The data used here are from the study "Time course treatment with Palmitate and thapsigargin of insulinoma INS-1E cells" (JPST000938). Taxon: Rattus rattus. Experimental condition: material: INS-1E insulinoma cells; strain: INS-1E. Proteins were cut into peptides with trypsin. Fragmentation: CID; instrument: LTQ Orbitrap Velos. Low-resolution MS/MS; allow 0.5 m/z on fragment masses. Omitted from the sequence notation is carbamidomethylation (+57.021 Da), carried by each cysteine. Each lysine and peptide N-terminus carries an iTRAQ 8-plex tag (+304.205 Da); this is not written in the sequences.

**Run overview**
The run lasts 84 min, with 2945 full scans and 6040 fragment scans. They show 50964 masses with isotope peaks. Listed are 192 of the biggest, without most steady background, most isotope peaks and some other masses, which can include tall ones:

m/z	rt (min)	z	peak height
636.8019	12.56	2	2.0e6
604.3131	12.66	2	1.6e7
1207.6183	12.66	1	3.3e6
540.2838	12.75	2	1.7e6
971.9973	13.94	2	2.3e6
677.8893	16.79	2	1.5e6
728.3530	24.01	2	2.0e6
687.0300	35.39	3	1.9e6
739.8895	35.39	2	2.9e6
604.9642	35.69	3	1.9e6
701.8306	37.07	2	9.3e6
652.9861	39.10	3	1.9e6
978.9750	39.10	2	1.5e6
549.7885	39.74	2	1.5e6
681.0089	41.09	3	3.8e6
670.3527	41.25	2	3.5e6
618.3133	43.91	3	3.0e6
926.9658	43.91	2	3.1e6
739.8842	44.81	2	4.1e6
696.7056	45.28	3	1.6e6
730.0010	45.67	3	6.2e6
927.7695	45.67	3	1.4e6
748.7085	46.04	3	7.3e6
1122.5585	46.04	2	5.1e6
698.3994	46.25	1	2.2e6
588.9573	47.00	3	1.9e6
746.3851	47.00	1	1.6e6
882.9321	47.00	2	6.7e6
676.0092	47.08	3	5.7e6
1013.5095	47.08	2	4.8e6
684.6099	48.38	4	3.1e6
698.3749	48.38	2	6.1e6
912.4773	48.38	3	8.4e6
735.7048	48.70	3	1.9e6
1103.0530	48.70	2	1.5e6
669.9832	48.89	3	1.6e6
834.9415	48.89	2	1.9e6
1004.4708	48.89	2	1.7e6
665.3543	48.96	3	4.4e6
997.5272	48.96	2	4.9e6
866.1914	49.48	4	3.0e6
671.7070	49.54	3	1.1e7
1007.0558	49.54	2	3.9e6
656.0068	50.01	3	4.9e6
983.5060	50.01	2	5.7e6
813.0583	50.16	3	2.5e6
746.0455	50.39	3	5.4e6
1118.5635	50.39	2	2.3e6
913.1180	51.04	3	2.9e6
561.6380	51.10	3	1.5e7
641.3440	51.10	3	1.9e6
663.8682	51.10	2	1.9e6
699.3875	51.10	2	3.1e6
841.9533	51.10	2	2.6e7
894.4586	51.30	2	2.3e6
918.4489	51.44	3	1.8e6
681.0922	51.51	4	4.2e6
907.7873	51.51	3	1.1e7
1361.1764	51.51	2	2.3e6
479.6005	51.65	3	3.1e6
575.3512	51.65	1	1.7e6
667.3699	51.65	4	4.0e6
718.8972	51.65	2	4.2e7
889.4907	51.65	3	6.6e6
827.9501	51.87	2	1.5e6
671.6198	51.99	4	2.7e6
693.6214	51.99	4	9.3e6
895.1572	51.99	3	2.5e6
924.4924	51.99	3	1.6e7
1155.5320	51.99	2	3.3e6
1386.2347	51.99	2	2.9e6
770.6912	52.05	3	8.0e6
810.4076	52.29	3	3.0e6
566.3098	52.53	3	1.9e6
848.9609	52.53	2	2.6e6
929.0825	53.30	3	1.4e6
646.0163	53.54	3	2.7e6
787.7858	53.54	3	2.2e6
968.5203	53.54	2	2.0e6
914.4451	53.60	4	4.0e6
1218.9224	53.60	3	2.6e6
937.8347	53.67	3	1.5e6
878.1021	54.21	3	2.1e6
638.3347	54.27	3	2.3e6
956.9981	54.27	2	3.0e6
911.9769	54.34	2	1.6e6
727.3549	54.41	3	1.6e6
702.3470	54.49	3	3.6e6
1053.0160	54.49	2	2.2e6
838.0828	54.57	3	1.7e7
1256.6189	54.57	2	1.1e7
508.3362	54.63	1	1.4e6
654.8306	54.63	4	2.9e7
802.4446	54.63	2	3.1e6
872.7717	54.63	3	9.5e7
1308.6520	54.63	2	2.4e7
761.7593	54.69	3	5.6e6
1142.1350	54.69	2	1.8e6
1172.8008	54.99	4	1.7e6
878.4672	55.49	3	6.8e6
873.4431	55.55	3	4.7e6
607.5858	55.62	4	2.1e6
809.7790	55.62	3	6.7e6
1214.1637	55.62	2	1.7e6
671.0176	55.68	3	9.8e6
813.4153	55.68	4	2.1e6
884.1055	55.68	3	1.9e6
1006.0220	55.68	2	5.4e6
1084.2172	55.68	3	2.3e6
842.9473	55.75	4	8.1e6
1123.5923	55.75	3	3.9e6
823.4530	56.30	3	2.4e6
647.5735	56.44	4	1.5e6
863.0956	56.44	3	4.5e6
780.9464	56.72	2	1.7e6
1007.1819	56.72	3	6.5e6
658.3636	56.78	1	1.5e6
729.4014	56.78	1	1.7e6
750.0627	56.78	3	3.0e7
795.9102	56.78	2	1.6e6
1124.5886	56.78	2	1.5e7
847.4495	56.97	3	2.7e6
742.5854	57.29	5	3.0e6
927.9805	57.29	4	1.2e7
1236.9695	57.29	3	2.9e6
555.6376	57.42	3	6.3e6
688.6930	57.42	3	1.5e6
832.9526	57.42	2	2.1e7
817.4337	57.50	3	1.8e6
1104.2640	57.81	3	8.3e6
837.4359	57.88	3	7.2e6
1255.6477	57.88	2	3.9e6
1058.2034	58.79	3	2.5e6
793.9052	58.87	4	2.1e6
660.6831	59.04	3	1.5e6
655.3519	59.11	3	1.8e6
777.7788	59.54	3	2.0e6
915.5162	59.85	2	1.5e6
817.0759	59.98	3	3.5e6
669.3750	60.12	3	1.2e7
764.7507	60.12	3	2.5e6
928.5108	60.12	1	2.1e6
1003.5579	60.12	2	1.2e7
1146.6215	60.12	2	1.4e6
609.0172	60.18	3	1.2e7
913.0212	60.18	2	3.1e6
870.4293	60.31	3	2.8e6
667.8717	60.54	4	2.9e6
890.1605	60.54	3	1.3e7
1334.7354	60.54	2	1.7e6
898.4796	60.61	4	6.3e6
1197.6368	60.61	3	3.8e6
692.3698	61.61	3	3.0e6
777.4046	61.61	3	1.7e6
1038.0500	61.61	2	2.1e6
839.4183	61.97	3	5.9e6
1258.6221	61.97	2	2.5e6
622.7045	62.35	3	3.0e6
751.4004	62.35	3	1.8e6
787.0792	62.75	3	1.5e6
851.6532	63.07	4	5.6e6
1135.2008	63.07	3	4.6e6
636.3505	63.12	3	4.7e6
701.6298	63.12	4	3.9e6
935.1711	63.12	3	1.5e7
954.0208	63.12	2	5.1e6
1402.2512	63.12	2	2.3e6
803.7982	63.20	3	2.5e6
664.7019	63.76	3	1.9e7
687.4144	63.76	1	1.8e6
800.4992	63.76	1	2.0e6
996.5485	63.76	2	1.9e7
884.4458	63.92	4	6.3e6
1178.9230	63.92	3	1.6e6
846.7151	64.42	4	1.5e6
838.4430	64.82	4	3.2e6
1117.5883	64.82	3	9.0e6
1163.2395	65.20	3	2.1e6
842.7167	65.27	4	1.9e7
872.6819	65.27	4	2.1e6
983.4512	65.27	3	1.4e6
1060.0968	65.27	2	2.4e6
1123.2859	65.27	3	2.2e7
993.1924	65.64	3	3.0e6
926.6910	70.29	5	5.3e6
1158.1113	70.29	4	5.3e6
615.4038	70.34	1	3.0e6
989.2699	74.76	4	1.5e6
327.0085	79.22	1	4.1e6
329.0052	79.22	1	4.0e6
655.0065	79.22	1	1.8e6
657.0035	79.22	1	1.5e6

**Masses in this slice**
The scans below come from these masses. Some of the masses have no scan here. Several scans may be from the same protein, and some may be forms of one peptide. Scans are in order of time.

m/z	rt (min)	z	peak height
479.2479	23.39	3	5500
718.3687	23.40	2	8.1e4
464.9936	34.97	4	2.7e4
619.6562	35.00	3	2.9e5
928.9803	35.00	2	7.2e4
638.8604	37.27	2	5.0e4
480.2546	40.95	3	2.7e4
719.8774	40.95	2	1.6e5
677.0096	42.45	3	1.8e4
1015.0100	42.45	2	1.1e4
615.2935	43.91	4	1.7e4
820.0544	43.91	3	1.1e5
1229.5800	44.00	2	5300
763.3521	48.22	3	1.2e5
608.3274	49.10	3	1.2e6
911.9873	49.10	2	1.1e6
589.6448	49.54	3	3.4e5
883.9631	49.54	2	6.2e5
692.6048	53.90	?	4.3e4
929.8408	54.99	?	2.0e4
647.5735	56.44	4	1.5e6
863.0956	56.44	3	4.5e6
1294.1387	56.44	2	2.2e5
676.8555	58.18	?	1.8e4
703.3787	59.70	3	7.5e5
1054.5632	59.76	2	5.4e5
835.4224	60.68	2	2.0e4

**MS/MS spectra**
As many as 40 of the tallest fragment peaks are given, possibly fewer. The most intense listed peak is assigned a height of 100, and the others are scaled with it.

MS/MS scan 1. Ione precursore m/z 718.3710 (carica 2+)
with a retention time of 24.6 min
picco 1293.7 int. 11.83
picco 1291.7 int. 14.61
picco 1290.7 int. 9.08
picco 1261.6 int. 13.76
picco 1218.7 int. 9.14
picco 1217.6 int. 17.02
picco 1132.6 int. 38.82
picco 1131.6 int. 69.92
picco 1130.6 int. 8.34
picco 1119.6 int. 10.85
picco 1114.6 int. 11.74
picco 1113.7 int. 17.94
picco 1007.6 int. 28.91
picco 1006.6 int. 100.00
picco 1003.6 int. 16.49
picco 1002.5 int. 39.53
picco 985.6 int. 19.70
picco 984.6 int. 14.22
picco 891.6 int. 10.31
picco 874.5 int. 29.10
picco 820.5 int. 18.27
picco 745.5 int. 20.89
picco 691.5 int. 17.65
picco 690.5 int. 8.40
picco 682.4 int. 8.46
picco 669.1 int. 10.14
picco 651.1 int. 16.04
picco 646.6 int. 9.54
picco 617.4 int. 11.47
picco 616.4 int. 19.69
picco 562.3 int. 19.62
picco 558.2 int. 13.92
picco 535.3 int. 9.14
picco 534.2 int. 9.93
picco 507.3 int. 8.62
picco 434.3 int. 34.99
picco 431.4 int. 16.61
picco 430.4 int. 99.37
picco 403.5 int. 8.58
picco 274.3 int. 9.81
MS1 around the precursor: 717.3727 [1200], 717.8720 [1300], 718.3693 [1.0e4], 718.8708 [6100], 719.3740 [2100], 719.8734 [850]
Call: EQEEADIAAR [99%]
Assigned peaks: y4 at 430.4, y4 iso1 at 431.4, b1 at 434.3, b2 at 562.3, y6 at 616.4, b3 at 691.5, y7 at 745.5, b4 at 820.5, y8 at 874.5, b5 at 891.6, y9-H2O at 984.6, y9-NH3 at 985.6, y9 at 1002.5, y9 iso1 at 1003.6, b6 at 1006.6, b6 iso1 at 1007.6, b7 at 1119.6, b9 at 1261.6

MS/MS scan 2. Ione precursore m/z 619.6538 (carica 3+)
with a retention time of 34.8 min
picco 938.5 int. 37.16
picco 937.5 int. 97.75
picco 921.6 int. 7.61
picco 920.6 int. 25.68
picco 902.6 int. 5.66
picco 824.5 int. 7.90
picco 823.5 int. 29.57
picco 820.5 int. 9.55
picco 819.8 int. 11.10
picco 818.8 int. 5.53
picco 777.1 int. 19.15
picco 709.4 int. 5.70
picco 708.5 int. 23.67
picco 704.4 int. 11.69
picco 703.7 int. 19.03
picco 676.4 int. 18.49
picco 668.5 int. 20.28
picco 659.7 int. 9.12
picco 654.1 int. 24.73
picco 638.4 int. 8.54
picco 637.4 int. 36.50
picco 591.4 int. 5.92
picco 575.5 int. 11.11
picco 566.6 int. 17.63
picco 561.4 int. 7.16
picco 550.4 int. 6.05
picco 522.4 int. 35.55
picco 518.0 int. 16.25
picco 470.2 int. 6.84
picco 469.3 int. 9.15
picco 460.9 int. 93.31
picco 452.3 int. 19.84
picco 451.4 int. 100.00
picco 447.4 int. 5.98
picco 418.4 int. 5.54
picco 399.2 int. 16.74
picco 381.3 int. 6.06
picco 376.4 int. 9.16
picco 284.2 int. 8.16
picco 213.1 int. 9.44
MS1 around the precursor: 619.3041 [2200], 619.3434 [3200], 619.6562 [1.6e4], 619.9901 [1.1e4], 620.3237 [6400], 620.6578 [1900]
Call: AANDFNPDADAK [90%]
Assigned peaks: b1 at 376.4, b2 at 447.4, y1 at 451.4, y1 iso1 at 452.3, y6++ at 460.9, b6++ at 469.3, y7++ or b7++ at 518.0, y2 at 522.4, b3 at 561.4, b8++ at 575.5, y8++ at 591.4, y3 at 637.4, y3 iso1 at 638.4, b10++ at 668.5, b4 at 676.4, b11++ at 703.7, y4 at 708.5, y4 iso1 at 709.4, y5 or b5 at 823.5, y6-H2O at 902.6, y6 at 920.6, y6 iso1 at 921.6, b6 at 937.5, b6 iso1 at 938.5

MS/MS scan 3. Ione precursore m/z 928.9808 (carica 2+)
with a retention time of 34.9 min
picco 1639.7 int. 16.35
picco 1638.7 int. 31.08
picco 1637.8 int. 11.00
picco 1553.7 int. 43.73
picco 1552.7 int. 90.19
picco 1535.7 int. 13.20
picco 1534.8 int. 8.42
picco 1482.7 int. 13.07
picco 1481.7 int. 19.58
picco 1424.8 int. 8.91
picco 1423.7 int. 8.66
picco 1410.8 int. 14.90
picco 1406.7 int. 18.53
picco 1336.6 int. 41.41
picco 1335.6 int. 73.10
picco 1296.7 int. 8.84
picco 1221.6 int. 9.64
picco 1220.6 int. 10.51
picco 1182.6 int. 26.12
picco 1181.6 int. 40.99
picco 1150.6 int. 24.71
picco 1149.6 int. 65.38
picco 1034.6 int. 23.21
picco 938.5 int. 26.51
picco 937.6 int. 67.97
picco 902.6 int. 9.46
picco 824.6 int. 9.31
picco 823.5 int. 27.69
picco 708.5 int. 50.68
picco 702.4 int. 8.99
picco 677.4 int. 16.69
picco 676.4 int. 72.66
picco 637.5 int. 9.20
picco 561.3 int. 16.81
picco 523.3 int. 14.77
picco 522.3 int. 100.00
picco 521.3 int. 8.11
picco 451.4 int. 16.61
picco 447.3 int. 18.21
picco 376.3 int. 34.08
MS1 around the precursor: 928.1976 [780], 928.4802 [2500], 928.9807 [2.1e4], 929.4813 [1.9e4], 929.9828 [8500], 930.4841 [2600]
Same neutral mass as scan 2, in a different charge state and at about the same time. Recurring here: that scan's b2, b3, b4, b6, y1, y2, y3 and y4.
Call: AANDFNPDADAK [99%]
Assigned peaks: b1 at 376.3, b2 at 447.3, y1 at 451.4, y2 at 522.3, y2 iso1 at 523.3, b3 at 561.3, y3 at 637.5, b4 at 676.4, b4 iso1 at 677.4, y4 at 708.5, y5 or b5 at 823.5, y6-H2O at 902.6, b6 at 937.6, b6 iso1 at 938.5, y7 at 1034.6, b8 at 1149.6, b8 iso1 at 1150.6, y8 at 1181.6, y8 iso1 at 1182.6, b9 at 1220.6, b9 iso1 at 1221.6, y9 at 1296.7, b10 at 1335.6, b10 iso1 at 1336.6, b11 at 1406.7, y10 at 1410.8, y11 at 1481.7, y11 iso1 at 1482.7

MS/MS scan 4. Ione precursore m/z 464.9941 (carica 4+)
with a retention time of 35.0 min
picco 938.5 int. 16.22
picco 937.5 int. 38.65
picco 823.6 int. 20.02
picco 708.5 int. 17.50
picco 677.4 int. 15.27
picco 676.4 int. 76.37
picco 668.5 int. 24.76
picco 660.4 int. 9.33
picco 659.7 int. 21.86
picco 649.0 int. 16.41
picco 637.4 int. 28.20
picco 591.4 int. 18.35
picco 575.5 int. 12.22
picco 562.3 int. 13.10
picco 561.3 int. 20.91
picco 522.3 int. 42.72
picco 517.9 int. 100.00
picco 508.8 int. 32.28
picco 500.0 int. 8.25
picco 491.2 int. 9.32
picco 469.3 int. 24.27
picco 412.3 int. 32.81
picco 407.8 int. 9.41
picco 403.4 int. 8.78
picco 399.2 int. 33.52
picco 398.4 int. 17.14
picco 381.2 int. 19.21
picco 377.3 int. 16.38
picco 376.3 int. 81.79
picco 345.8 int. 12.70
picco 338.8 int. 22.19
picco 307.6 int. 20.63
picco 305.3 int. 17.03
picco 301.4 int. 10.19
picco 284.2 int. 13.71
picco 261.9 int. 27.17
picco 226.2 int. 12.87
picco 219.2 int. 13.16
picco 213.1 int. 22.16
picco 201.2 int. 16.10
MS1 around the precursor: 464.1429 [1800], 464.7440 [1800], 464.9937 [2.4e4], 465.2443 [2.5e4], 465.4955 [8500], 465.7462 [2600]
Same neutral mass as scan 3, in a different charge state and at about the same time. Recurring here: scan 3's b1, b3, b4, b6, y2, y3 and y4.
Call: AANDFNPDADAK [99%]
Assigned peaks: y1++ at 226.2, y2++ at 261.9, b1 at 376.3, b1 iso1 at 377.3, y5++ or b5++ at 412.3, b6++ at 469.3, b7-H2O++ or y7-H2O++ at 508.8, y7++ or b7++ at 517.9, y2 at 522.3, b3 at 561.3, b8++ at 575.5, y8++ at 591.4, y3 at 637.4, y9++ at 649.0, b10++ at 668.5, b4 at 676.4, b4 iso1 at 677.4, y4 at 708.5, y5 at 823.6, b6 at 937.5, b6 iso1 at 938.5

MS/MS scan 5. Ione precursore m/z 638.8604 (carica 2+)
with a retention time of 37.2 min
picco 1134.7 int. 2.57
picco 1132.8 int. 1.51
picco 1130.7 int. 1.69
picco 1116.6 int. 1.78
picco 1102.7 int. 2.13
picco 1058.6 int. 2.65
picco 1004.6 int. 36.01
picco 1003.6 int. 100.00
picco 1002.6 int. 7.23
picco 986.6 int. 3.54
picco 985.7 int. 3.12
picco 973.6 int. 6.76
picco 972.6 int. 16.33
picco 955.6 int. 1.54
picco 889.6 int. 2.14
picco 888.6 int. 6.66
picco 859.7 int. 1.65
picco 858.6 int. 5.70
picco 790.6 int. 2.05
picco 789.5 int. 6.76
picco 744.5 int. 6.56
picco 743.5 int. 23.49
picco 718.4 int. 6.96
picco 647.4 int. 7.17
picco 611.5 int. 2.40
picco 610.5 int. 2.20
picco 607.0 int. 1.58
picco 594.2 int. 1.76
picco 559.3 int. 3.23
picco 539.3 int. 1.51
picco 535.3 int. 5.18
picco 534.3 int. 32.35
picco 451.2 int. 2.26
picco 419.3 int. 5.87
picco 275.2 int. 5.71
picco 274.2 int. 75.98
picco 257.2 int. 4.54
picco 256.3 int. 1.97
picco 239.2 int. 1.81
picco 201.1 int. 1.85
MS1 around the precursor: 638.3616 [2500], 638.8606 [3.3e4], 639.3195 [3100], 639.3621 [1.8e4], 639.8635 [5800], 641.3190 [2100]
Call: NDLAAVDVR [99%]
Assigned peaks: y2-NH3 at 257.2, y2 at 274.2, b1 at 419.3, b2 at 534.3, b2 iso1 at 535.3, y5 at 559.3, b3 at 647.4, b4 at 718.4, y7 at 743.5, y7 iso1 at 744.5, b5 at 789.5, b5 iso1 at 790.6, y8 at 858.6, y8 iso1 at 859.7, b6 at 888.6, b6 iso1 at 889.6, b7-H2O at 985.7, b7-NH3 at 986.6, b7 at 1003.6, b7 iso1 at 1004.6, b8 at 1102.7

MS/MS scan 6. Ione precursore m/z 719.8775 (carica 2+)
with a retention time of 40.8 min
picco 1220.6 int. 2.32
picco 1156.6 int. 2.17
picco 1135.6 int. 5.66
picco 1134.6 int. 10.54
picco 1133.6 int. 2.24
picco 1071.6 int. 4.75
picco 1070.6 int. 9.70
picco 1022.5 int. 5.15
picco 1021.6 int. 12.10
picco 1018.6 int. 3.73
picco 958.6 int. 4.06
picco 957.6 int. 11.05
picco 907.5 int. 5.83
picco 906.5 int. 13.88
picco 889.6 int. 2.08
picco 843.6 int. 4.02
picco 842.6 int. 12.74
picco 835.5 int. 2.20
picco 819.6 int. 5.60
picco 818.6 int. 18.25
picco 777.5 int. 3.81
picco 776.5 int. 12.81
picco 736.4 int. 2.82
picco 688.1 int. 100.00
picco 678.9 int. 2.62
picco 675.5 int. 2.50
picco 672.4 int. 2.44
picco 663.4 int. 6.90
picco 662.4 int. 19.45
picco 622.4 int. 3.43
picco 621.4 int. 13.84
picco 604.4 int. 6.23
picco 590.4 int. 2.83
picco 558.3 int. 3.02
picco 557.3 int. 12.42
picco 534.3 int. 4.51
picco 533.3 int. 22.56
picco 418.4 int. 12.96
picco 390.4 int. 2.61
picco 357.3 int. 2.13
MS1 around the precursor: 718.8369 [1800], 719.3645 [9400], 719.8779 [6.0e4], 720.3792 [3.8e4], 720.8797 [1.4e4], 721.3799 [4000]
Call: IDAVDAEM[Oxidation]VR [99%]
Assigned peaks: a1 at 390.4, b1 at 418.4, b2 or y4-NH3 at 533.3, b3 at 604.4, y5 at 621.4, y5 iso1 at 622.4, a4 at 675.5, y6 at 736.4, b5 at 818.6, b5 iso1 at 819.6, y7 at 835.5, b6 at 889.6, y8 at 906.5, y8 iso1 at 907.5, b7 at 1018.6, y9 at 1021.6, y9 iso1 at 1022.5

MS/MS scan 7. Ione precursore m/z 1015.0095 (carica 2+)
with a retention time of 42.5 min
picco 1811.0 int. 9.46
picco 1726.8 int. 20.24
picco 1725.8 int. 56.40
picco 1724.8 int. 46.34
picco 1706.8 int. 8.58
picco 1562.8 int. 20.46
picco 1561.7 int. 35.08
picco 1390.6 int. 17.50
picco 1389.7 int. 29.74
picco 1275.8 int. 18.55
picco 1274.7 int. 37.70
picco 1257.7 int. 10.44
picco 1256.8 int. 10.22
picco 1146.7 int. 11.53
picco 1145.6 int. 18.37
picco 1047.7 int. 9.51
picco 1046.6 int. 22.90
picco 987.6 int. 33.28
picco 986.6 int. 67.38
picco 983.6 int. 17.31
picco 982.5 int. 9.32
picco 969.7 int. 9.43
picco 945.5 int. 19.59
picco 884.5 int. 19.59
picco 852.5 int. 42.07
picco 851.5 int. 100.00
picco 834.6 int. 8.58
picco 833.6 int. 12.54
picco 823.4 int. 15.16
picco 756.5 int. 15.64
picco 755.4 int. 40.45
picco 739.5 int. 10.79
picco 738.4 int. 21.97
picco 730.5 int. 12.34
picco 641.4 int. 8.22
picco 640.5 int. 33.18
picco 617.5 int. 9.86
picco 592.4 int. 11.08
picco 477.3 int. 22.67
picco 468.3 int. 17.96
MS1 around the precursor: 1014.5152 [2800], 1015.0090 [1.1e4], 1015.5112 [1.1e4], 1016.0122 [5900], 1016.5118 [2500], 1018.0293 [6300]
Call: YGDDEVTNTLQVQSR [99%]
Assigned peaks: b1 at 468.3, y5 at 617.5, b3 at 640.5, b3 iso1 at 641.4, y6 at 730.5, b4-NH3 at 738.4, b4-NH3 iso1 at 739.5, b4 at 755.4, b4 iso1 at 756.5, b5 at 884.5, y8 at 945.5, b6 at 983.6, y9 at 1046.6, y9 iso1 at 1047.7, y10 at 1145.6, y10 iso1 at 1146.7, y11-H2O at 1256.8, y11-NH3 at 1257.7, y11 at 1274.7, y11 iso1 at 1275.8, y12 at 1389.7, y12 iso1 at 1390.6, y14 at 1561.7, y14 iso1 at 1562.8

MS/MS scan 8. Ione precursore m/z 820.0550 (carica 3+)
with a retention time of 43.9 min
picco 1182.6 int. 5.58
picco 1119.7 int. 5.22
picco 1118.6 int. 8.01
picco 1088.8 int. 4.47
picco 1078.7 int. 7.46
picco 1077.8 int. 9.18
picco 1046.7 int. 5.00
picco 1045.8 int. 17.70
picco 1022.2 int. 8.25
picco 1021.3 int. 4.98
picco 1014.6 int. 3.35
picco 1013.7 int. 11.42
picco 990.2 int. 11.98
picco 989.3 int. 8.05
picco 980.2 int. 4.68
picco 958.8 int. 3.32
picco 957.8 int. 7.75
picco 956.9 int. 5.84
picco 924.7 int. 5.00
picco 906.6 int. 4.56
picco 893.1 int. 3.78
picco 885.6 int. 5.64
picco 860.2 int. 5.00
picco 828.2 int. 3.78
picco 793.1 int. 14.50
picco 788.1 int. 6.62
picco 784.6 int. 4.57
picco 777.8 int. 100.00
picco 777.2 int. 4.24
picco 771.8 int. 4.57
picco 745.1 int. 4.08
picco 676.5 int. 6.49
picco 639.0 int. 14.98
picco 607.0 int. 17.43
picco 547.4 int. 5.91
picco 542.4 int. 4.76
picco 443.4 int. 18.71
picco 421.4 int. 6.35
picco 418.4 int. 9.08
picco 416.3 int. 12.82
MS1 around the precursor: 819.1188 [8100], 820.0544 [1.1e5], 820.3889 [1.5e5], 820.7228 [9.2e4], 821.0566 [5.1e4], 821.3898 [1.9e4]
Call: LEEM[Oxidation]FPDEM[Oxidation]DTPRDVAAR [90%]
Assigned peaks: y4 at 416.3, b1 at 418.4, y8++ at 443.4, b2 at 547.4, y11++ at 639.0, b3 at 676.5, y13++ at 745.1, y7 at 784.6, y8 at 885.6, b14++ at 1022.2, b7 at 1182.6

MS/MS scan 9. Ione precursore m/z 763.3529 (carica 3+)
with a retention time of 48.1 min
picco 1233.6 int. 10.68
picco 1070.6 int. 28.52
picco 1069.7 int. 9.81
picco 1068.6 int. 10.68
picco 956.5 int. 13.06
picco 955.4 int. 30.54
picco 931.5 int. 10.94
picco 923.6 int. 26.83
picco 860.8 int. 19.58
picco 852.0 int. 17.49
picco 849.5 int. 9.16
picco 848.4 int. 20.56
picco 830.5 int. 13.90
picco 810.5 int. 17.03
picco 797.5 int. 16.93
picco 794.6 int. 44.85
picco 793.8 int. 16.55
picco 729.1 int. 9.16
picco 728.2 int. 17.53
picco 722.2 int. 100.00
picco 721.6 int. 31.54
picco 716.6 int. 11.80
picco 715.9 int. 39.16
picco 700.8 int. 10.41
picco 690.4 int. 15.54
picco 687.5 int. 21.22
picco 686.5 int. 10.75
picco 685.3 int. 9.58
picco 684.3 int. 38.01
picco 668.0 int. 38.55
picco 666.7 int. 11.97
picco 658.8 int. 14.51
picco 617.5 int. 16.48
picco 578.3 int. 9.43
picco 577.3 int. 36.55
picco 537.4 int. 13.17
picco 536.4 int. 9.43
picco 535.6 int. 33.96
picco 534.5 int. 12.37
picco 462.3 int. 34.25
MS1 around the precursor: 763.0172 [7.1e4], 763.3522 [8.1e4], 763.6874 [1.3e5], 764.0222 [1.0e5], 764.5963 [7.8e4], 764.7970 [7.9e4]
Call: ACPPDSDTANGTPPPPSM[Oxidation]R [25%]
Assigned peaks: y10++ at 535.6, y14++ at 722.2, b13++ at 794.6, y7 at 797.5, b16-H2O++ at 931.5, y9 at 955.4, y9 iso1 at 956.5

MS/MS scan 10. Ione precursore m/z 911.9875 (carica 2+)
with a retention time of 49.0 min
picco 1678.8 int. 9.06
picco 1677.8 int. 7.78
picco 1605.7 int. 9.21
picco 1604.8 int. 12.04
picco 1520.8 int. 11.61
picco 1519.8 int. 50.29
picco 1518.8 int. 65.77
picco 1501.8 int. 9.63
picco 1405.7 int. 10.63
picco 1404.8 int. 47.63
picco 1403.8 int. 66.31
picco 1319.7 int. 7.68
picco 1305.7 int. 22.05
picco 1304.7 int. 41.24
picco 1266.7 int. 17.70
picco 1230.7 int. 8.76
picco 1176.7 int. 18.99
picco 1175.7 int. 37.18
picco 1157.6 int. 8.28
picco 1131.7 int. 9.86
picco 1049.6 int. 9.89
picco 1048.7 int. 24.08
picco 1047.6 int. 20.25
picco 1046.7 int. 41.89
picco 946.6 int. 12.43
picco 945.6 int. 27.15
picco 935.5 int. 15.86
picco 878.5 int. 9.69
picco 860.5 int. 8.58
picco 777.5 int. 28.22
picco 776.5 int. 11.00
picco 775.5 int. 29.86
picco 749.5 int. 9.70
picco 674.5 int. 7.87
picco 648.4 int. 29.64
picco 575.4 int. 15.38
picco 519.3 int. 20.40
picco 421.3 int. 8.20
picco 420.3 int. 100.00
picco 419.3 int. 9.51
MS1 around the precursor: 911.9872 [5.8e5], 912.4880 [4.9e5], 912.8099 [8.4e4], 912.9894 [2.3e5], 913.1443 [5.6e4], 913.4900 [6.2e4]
Call: DVEETGITVASLER [99%]
Assigned peaks: b1 at 420.3, b1 iso1 at 421.3, b2 at 519.3, y5 at 575.4, b3 at 648.4, y6 at 674.5, a4 at 749.5, y7 at 775.5, y7 iso1 at 776.5, b4 at 777.5, b5-H2O at 860.5, b5 at 878.5, b6 at 935.5, y9 at 945.6, y9 iso1 at 946.6, y10 at 1046.7, y10 iso1 at 1047.6, b7 at 1048.7, b7 iso1 at 1049.6, b8-H2O at 1131.7, y11-H2O at 1157.6, y11 at 1175.7, y11 iso1 at 1176.7, b9-H2O at 1230.7, y12 at 1304.7, y12 iso1 at 1305.7, b10 at 1319.7, y13 at 1403.8, y13 iso1 at 1404.8, b12-H2O at 1501.8

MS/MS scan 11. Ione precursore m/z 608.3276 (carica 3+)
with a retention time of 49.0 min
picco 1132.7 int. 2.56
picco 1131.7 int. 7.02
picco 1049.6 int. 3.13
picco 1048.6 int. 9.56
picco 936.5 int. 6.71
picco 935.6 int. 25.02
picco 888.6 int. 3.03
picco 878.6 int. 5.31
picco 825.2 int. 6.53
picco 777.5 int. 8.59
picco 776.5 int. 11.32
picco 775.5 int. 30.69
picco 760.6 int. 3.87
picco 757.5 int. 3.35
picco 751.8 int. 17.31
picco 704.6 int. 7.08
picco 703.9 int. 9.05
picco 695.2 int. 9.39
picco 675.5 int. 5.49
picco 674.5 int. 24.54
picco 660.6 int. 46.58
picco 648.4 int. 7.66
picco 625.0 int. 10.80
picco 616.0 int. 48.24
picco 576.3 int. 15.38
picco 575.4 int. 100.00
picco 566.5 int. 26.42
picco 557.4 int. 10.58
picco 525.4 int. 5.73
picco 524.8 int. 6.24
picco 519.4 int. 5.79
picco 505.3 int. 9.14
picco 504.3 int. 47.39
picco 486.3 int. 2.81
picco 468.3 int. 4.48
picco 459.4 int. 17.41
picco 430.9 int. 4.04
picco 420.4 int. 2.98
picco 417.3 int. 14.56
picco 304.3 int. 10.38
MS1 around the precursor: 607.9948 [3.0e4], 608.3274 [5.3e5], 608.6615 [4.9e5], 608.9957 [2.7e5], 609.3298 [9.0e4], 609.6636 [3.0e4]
The same neutral mass as scan 10, in a different charge state and at about the same time. Recurring here: scan 10's b2, b3, b5, b6, b7, y5, y6 and y7.
Call: DVEETGITVASLER [99%]
Assigned peaks: y2 at 304.3, y3 at 417.3, b1 at 420.4, y4-H2O at 486.3, y4 at 504.3, y4 iso1 at 505.3, b2 at 519.4, b7++ at 524.8, y5-H2O at 557.4, b8-H2O++ at 566.5, y5 at 575.4, y5 iso1 at 576.3, b9-H2O++ at 616.0, b9++ at 625.0, b3 at 648.4, b10++ at 660.6, y6 at 674.5, y6 iso1 at 675.5, b11-H2O++ at 695.2, b11++ at 703.9, b12-H2O++ at 751.8, y7-H2O at 757.5, b12++ at 760.6, y7 at 775.5, y7 iso1 at 776.5, b13++ at 825.2, b5 at 878.6, y8 at 888.6, b6 at 935.6, b6 iso1 at 936.5, b7 at 1048.6, b7 iso1 at 1049.6, b8-H2O at 1131.7, b8-H2O iso1 at 1132.7

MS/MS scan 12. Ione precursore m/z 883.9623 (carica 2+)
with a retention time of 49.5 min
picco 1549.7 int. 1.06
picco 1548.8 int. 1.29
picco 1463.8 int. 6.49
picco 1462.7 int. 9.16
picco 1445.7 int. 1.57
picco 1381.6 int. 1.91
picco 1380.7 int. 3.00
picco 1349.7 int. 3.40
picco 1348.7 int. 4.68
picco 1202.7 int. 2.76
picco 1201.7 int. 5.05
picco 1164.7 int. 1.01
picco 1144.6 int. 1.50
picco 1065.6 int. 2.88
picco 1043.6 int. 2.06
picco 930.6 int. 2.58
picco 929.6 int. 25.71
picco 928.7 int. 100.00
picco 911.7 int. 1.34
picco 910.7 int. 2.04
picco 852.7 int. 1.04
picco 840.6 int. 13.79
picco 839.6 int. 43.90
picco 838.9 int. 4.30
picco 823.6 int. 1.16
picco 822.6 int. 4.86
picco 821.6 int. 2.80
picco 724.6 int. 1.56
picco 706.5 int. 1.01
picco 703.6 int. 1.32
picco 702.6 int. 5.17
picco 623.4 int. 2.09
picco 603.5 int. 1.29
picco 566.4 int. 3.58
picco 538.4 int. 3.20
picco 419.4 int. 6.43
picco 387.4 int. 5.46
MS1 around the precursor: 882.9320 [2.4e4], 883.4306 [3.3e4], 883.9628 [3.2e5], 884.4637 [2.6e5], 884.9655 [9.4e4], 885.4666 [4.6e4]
Call: NFGTDPEVTDLVR [99%]
Assigned peaks: y3 at 387.4, b1 at 419.4, a2 at 538.4, b2 at 566.4, y5 at 603.5, b3 at 623.4, y6 at 702.6, y6 iso1 at 703.6, b4-H2O at 706.5, b4 at 724.6, b5-H2O at 821.6, b5-NH3 at 822.6, b5-NH3 iso1 at 823.6, b5 at 839.6, b5 iso1 at 840.6, y8-H2O at 910.7, y8 at 928.7, y8 iso1 at 929.6, y9 at 1043.6, b7 at 1065.6, b8 at 1164.7, y11 at 1201.7, y11 iso1 at 1202.7, y12 at 1348.7, y12 iso1 at 1349.7, b10 at 1380.7, b10 iso1 at 1381.6

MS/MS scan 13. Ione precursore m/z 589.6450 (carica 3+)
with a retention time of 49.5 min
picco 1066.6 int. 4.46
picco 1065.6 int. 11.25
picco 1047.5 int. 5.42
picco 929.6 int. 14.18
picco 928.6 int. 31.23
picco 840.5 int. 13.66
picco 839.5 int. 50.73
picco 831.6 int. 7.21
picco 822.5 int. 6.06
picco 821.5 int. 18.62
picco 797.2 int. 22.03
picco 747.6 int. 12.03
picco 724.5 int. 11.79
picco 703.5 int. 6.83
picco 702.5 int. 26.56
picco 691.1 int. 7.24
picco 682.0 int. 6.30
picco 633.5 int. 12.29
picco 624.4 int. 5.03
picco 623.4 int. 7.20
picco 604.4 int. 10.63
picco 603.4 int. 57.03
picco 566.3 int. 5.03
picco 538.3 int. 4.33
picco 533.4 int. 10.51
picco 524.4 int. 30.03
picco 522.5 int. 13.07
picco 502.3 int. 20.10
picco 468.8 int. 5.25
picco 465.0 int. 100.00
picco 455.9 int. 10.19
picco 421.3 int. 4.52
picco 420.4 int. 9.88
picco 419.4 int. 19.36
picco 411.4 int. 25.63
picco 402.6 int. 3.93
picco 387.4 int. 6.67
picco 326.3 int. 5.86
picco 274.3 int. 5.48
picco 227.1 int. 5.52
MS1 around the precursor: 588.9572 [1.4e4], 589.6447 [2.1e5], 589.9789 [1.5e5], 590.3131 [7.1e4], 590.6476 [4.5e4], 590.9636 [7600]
Same neutral mass as scan 12, at another charge and at about the same time. Shared peaks include scan 12's b3, b4, b5, b7, y3, y5, y6 and y8.
Call: NFGTDPEVTDLVR [99%]
Assigned peaks: y2 at 274.3, y3 at 387.4, b1 at 419.4, y8-H2O++ at 455.9, y8++ at 465.0, b6++ at 468.8, y4 at 502.3, y9++ at 522.5, b7-H2O++ at 524.4, b7++ at 533.4, a2 at 538.3, b2 at 566.3, y5 at 603.4, y5 iso1 at 604.4, b3 at 623.4, b9++ at 633.5, b10-H2O++ at 682.0, b10++ at 691.1, y6 at 702.5, y6 iso1 at 703.5, b4 at 724.5, b11++ at 747.6, b12++ at 797.2, b5-H2O at 821.5, y7 at 831.6, b5 at 839.5, b5 iso1 at 840.5, y8 at 928.6, y8 iso1 at 929.6, b7-H2O at 1047.5, b7 at 1065.6, b7 iso1 at 1066.6

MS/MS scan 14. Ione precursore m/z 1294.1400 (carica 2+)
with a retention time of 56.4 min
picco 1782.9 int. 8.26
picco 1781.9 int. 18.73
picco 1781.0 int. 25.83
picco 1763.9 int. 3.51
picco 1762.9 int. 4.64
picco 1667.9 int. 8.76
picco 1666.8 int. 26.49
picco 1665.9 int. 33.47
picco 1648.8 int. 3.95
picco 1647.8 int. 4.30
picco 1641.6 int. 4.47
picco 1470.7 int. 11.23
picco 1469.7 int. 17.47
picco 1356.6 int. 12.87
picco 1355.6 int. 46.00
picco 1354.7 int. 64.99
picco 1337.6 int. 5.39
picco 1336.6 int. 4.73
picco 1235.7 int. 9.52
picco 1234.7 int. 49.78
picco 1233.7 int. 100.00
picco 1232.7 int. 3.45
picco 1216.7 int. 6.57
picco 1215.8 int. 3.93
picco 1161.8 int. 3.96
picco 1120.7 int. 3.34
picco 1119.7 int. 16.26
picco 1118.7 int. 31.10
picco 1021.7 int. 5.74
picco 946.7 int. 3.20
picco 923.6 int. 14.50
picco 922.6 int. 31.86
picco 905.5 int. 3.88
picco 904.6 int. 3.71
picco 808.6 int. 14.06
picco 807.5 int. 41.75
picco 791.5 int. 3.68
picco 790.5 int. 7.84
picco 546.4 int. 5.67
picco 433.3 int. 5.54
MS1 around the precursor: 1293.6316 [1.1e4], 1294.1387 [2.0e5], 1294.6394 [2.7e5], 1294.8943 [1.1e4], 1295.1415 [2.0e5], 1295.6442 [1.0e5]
Call: QLPFRGDDGIFDDNFIEER [99%]
Assigned peaks: b4 at 790.5, b4 iso1 at 791.5, y6 at 807.5, y6 iso1 at 808.6, y7-H2O at 904.6, y7-NH3 at 905.5, y7 at 922.6, y7 iso1 at 923.6, b5 at 946.7, b7 at 1118.7, b7 iso1 at 1119.7, b8-H2O at 1215.8, b8-NH3 at 1216.7, b8 at 1233.7, b8 iso1 at 1234.7, y11-H2O at 1336.6, y11-NH3 at 1337.6, y11 at 1354.7, y11 iso1 at 1355.6, y12 at 1469.7, y12 iso1 at 1470.7, y14 at 1641.6, b12-H2O at 1647.8, b12 at 1665.9, b12 iso1 at 1666.8, b13-H2O at 1762.9, b13 at 1781.0, b13 iso1 at 1781.9

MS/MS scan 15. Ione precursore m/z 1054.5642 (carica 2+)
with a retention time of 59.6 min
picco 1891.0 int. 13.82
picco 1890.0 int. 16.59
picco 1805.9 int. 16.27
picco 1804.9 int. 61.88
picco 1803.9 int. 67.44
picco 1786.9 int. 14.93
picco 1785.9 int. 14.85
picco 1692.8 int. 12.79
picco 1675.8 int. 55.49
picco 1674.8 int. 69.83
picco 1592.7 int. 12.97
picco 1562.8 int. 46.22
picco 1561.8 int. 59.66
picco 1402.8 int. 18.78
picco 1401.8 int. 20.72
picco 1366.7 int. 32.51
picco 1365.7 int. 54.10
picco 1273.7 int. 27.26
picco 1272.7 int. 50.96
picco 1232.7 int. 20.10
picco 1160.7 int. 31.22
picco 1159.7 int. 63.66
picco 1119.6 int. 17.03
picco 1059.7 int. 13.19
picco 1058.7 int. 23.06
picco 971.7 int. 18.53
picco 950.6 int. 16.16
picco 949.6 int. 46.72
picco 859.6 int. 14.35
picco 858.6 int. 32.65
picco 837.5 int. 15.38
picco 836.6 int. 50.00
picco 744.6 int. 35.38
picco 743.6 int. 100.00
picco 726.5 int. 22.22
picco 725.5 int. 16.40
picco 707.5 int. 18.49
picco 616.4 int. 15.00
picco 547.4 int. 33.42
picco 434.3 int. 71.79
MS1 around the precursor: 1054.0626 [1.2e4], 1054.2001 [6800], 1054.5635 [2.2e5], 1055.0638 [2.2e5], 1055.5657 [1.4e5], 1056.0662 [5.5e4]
Call: EICELTSIDQVVLER [99%]
Assigned peaks: b1 at 434.3, b2 at 547.4, b3 at 707.5, y6-H2O at 725.5, y6-NH3 at 726.5, y6 at 743.6, y6 iso1 at 744.6, b4 at 836.6, b4 iso1 at 837.5, y7 at 858.6, y7 iso1 at 859.6, b5 at 949.6, b5 iso1 at 950.6, y8 at 971.7, y9 at 1058.7, y9 iso1 at 1059.7, b7-H2O at 1119.6, y10 at 1159.7, y10 iso1 at 1160.7, b8-H2O at 1232.7, y11 at 1272.7, y11 iso1 at 1273.7, b9 at 1365.7, b9 iso1 at 1366.7, y12 at 1401.8, y12 iso1 at 1402.8, y13 at 1561.8, y13 iso1 at 1562.8, b11 at 1592.7, y14 at 1674.8, y14 iso1 at 1675.8

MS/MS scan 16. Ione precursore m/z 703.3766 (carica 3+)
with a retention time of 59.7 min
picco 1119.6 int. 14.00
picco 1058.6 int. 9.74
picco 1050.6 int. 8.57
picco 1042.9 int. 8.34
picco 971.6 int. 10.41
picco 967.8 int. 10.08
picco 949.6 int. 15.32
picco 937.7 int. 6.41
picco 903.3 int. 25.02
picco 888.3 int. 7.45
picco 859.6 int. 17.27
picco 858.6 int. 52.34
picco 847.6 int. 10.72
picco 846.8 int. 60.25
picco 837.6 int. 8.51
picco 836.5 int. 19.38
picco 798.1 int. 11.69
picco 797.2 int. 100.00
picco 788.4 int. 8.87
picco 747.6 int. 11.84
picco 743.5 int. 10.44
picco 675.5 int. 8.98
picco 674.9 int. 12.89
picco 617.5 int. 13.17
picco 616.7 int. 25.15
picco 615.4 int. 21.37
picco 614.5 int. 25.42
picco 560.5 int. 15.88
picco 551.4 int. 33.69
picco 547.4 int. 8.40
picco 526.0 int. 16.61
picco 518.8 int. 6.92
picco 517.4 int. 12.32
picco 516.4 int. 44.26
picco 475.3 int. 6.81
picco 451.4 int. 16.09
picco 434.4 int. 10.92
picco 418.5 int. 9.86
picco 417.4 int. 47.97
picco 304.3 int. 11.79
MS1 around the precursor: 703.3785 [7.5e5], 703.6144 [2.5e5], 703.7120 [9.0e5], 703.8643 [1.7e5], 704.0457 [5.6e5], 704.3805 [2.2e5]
The same neutral mass as scan 15, at another charge and at about the same time. Recurring here: that scan's b1, b2, b4, b5, y6, y7, y8 and y9.
Call: EICELTSIDQVVLER [99%]
Assigned peaks: y2 at 304.3, y3 at 417.4, y3 iso1 at 418.5, b1 at 434.4, b5++ at 475.3, y4 at 516.4, y4 iso1 at 517.4, b2 at 547.4, b7-H2O++ at 560.5, y6 at 743.5, b10++ at 747.6, b11++ at 797.2, b4 at 836.5, b4 iso1 at 837.6, b12++ at 846.8, y7 at 858.6, y7 iso1 at 859.6, b13++ at 903.3, b5 at 949.6, b14++ at 967.8, y8 at 971.6, b6 at 1050.6, y9 at 1058.6

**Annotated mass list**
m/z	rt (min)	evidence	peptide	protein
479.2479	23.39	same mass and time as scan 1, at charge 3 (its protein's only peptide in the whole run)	EQEEADIAAR	Sorbs1 (rests on one peptide)
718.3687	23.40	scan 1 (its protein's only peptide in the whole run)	EQEEADIAAR	Sorbs1 (rests on one peptide)
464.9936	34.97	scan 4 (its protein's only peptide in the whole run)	AANDFNPDADAK	Anxa6 (rests on one peptide)
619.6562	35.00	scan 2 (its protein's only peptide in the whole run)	AANDFNPDADAK	Anxa6 (rests on one peptide)
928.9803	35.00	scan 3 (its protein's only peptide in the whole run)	AANDFNPDADAK	Anxa6 (rests on one peptide)
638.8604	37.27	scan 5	NDLAAVDVR	Ncl
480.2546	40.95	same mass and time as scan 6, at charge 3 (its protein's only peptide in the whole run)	IDAVDAEM[Oxidation]VR	Pmpcb (rests on one peptide)
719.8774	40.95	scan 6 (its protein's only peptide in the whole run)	IDAVDAEM[Oxidation]VR	Pmpcb (rests on one peptide)
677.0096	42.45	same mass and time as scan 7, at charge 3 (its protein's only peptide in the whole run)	YGDDEVTNTLQVQSR	Rtkn (rests on one peptide)
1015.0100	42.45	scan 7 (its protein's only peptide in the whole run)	YGDDEVTNTLQVQSR	Rtkn (rests on one peptide)
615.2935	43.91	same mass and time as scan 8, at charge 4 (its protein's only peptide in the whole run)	LEEM[Oxidation]FPDEM[Oxidation]DTPRDVAAR	Tsr1 (rests on one peptide)
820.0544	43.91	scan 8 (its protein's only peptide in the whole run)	LEEM[Oxidation]FPDEM[Oxidation]DTPRDVAAR	Tsr1 (rests on one peptide)
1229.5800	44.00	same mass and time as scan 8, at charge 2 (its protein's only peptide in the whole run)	LEEM[Oxidation]FPDEM[Oxidation]DTPRDVAAR	Tsr1 (rests on one peptide)
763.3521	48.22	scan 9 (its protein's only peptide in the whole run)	ACPPDSDTANGTPPPPSM[Oxidation]R (only a guess)	Rbbp8nl, if the peptide is right (rests on one peptide)
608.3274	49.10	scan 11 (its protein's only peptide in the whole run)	DVEETGITVASLER	Zc3h15 (rests on one peptide)
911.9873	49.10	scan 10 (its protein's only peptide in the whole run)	DVEETGITVASLER	Zc3h15 (rests on one peptide)
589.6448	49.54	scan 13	NFGTDPEVTDLVR	Cpd
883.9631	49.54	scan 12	NFGTDPEVTDLVR	Cpd
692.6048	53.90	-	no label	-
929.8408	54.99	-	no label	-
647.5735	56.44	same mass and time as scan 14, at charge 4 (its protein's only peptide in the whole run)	QLPFRGDDGIFDDNFIEER	Snx3 (rests on one peptide)
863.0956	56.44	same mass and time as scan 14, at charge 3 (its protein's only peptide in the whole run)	QLPFRGDDGIFDDNFIEER	Snx3 (rests on one peptide)
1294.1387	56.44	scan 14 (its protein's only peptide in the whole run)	QLPFRGDDGIFDDNFIEER	Snx3 (rests on one peptide)
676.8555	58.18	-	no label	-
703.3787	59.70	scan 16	EICELTSIDQVVLER	Myo1b
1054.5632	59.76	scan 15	EICELTSIDQVVLER	Myo1b
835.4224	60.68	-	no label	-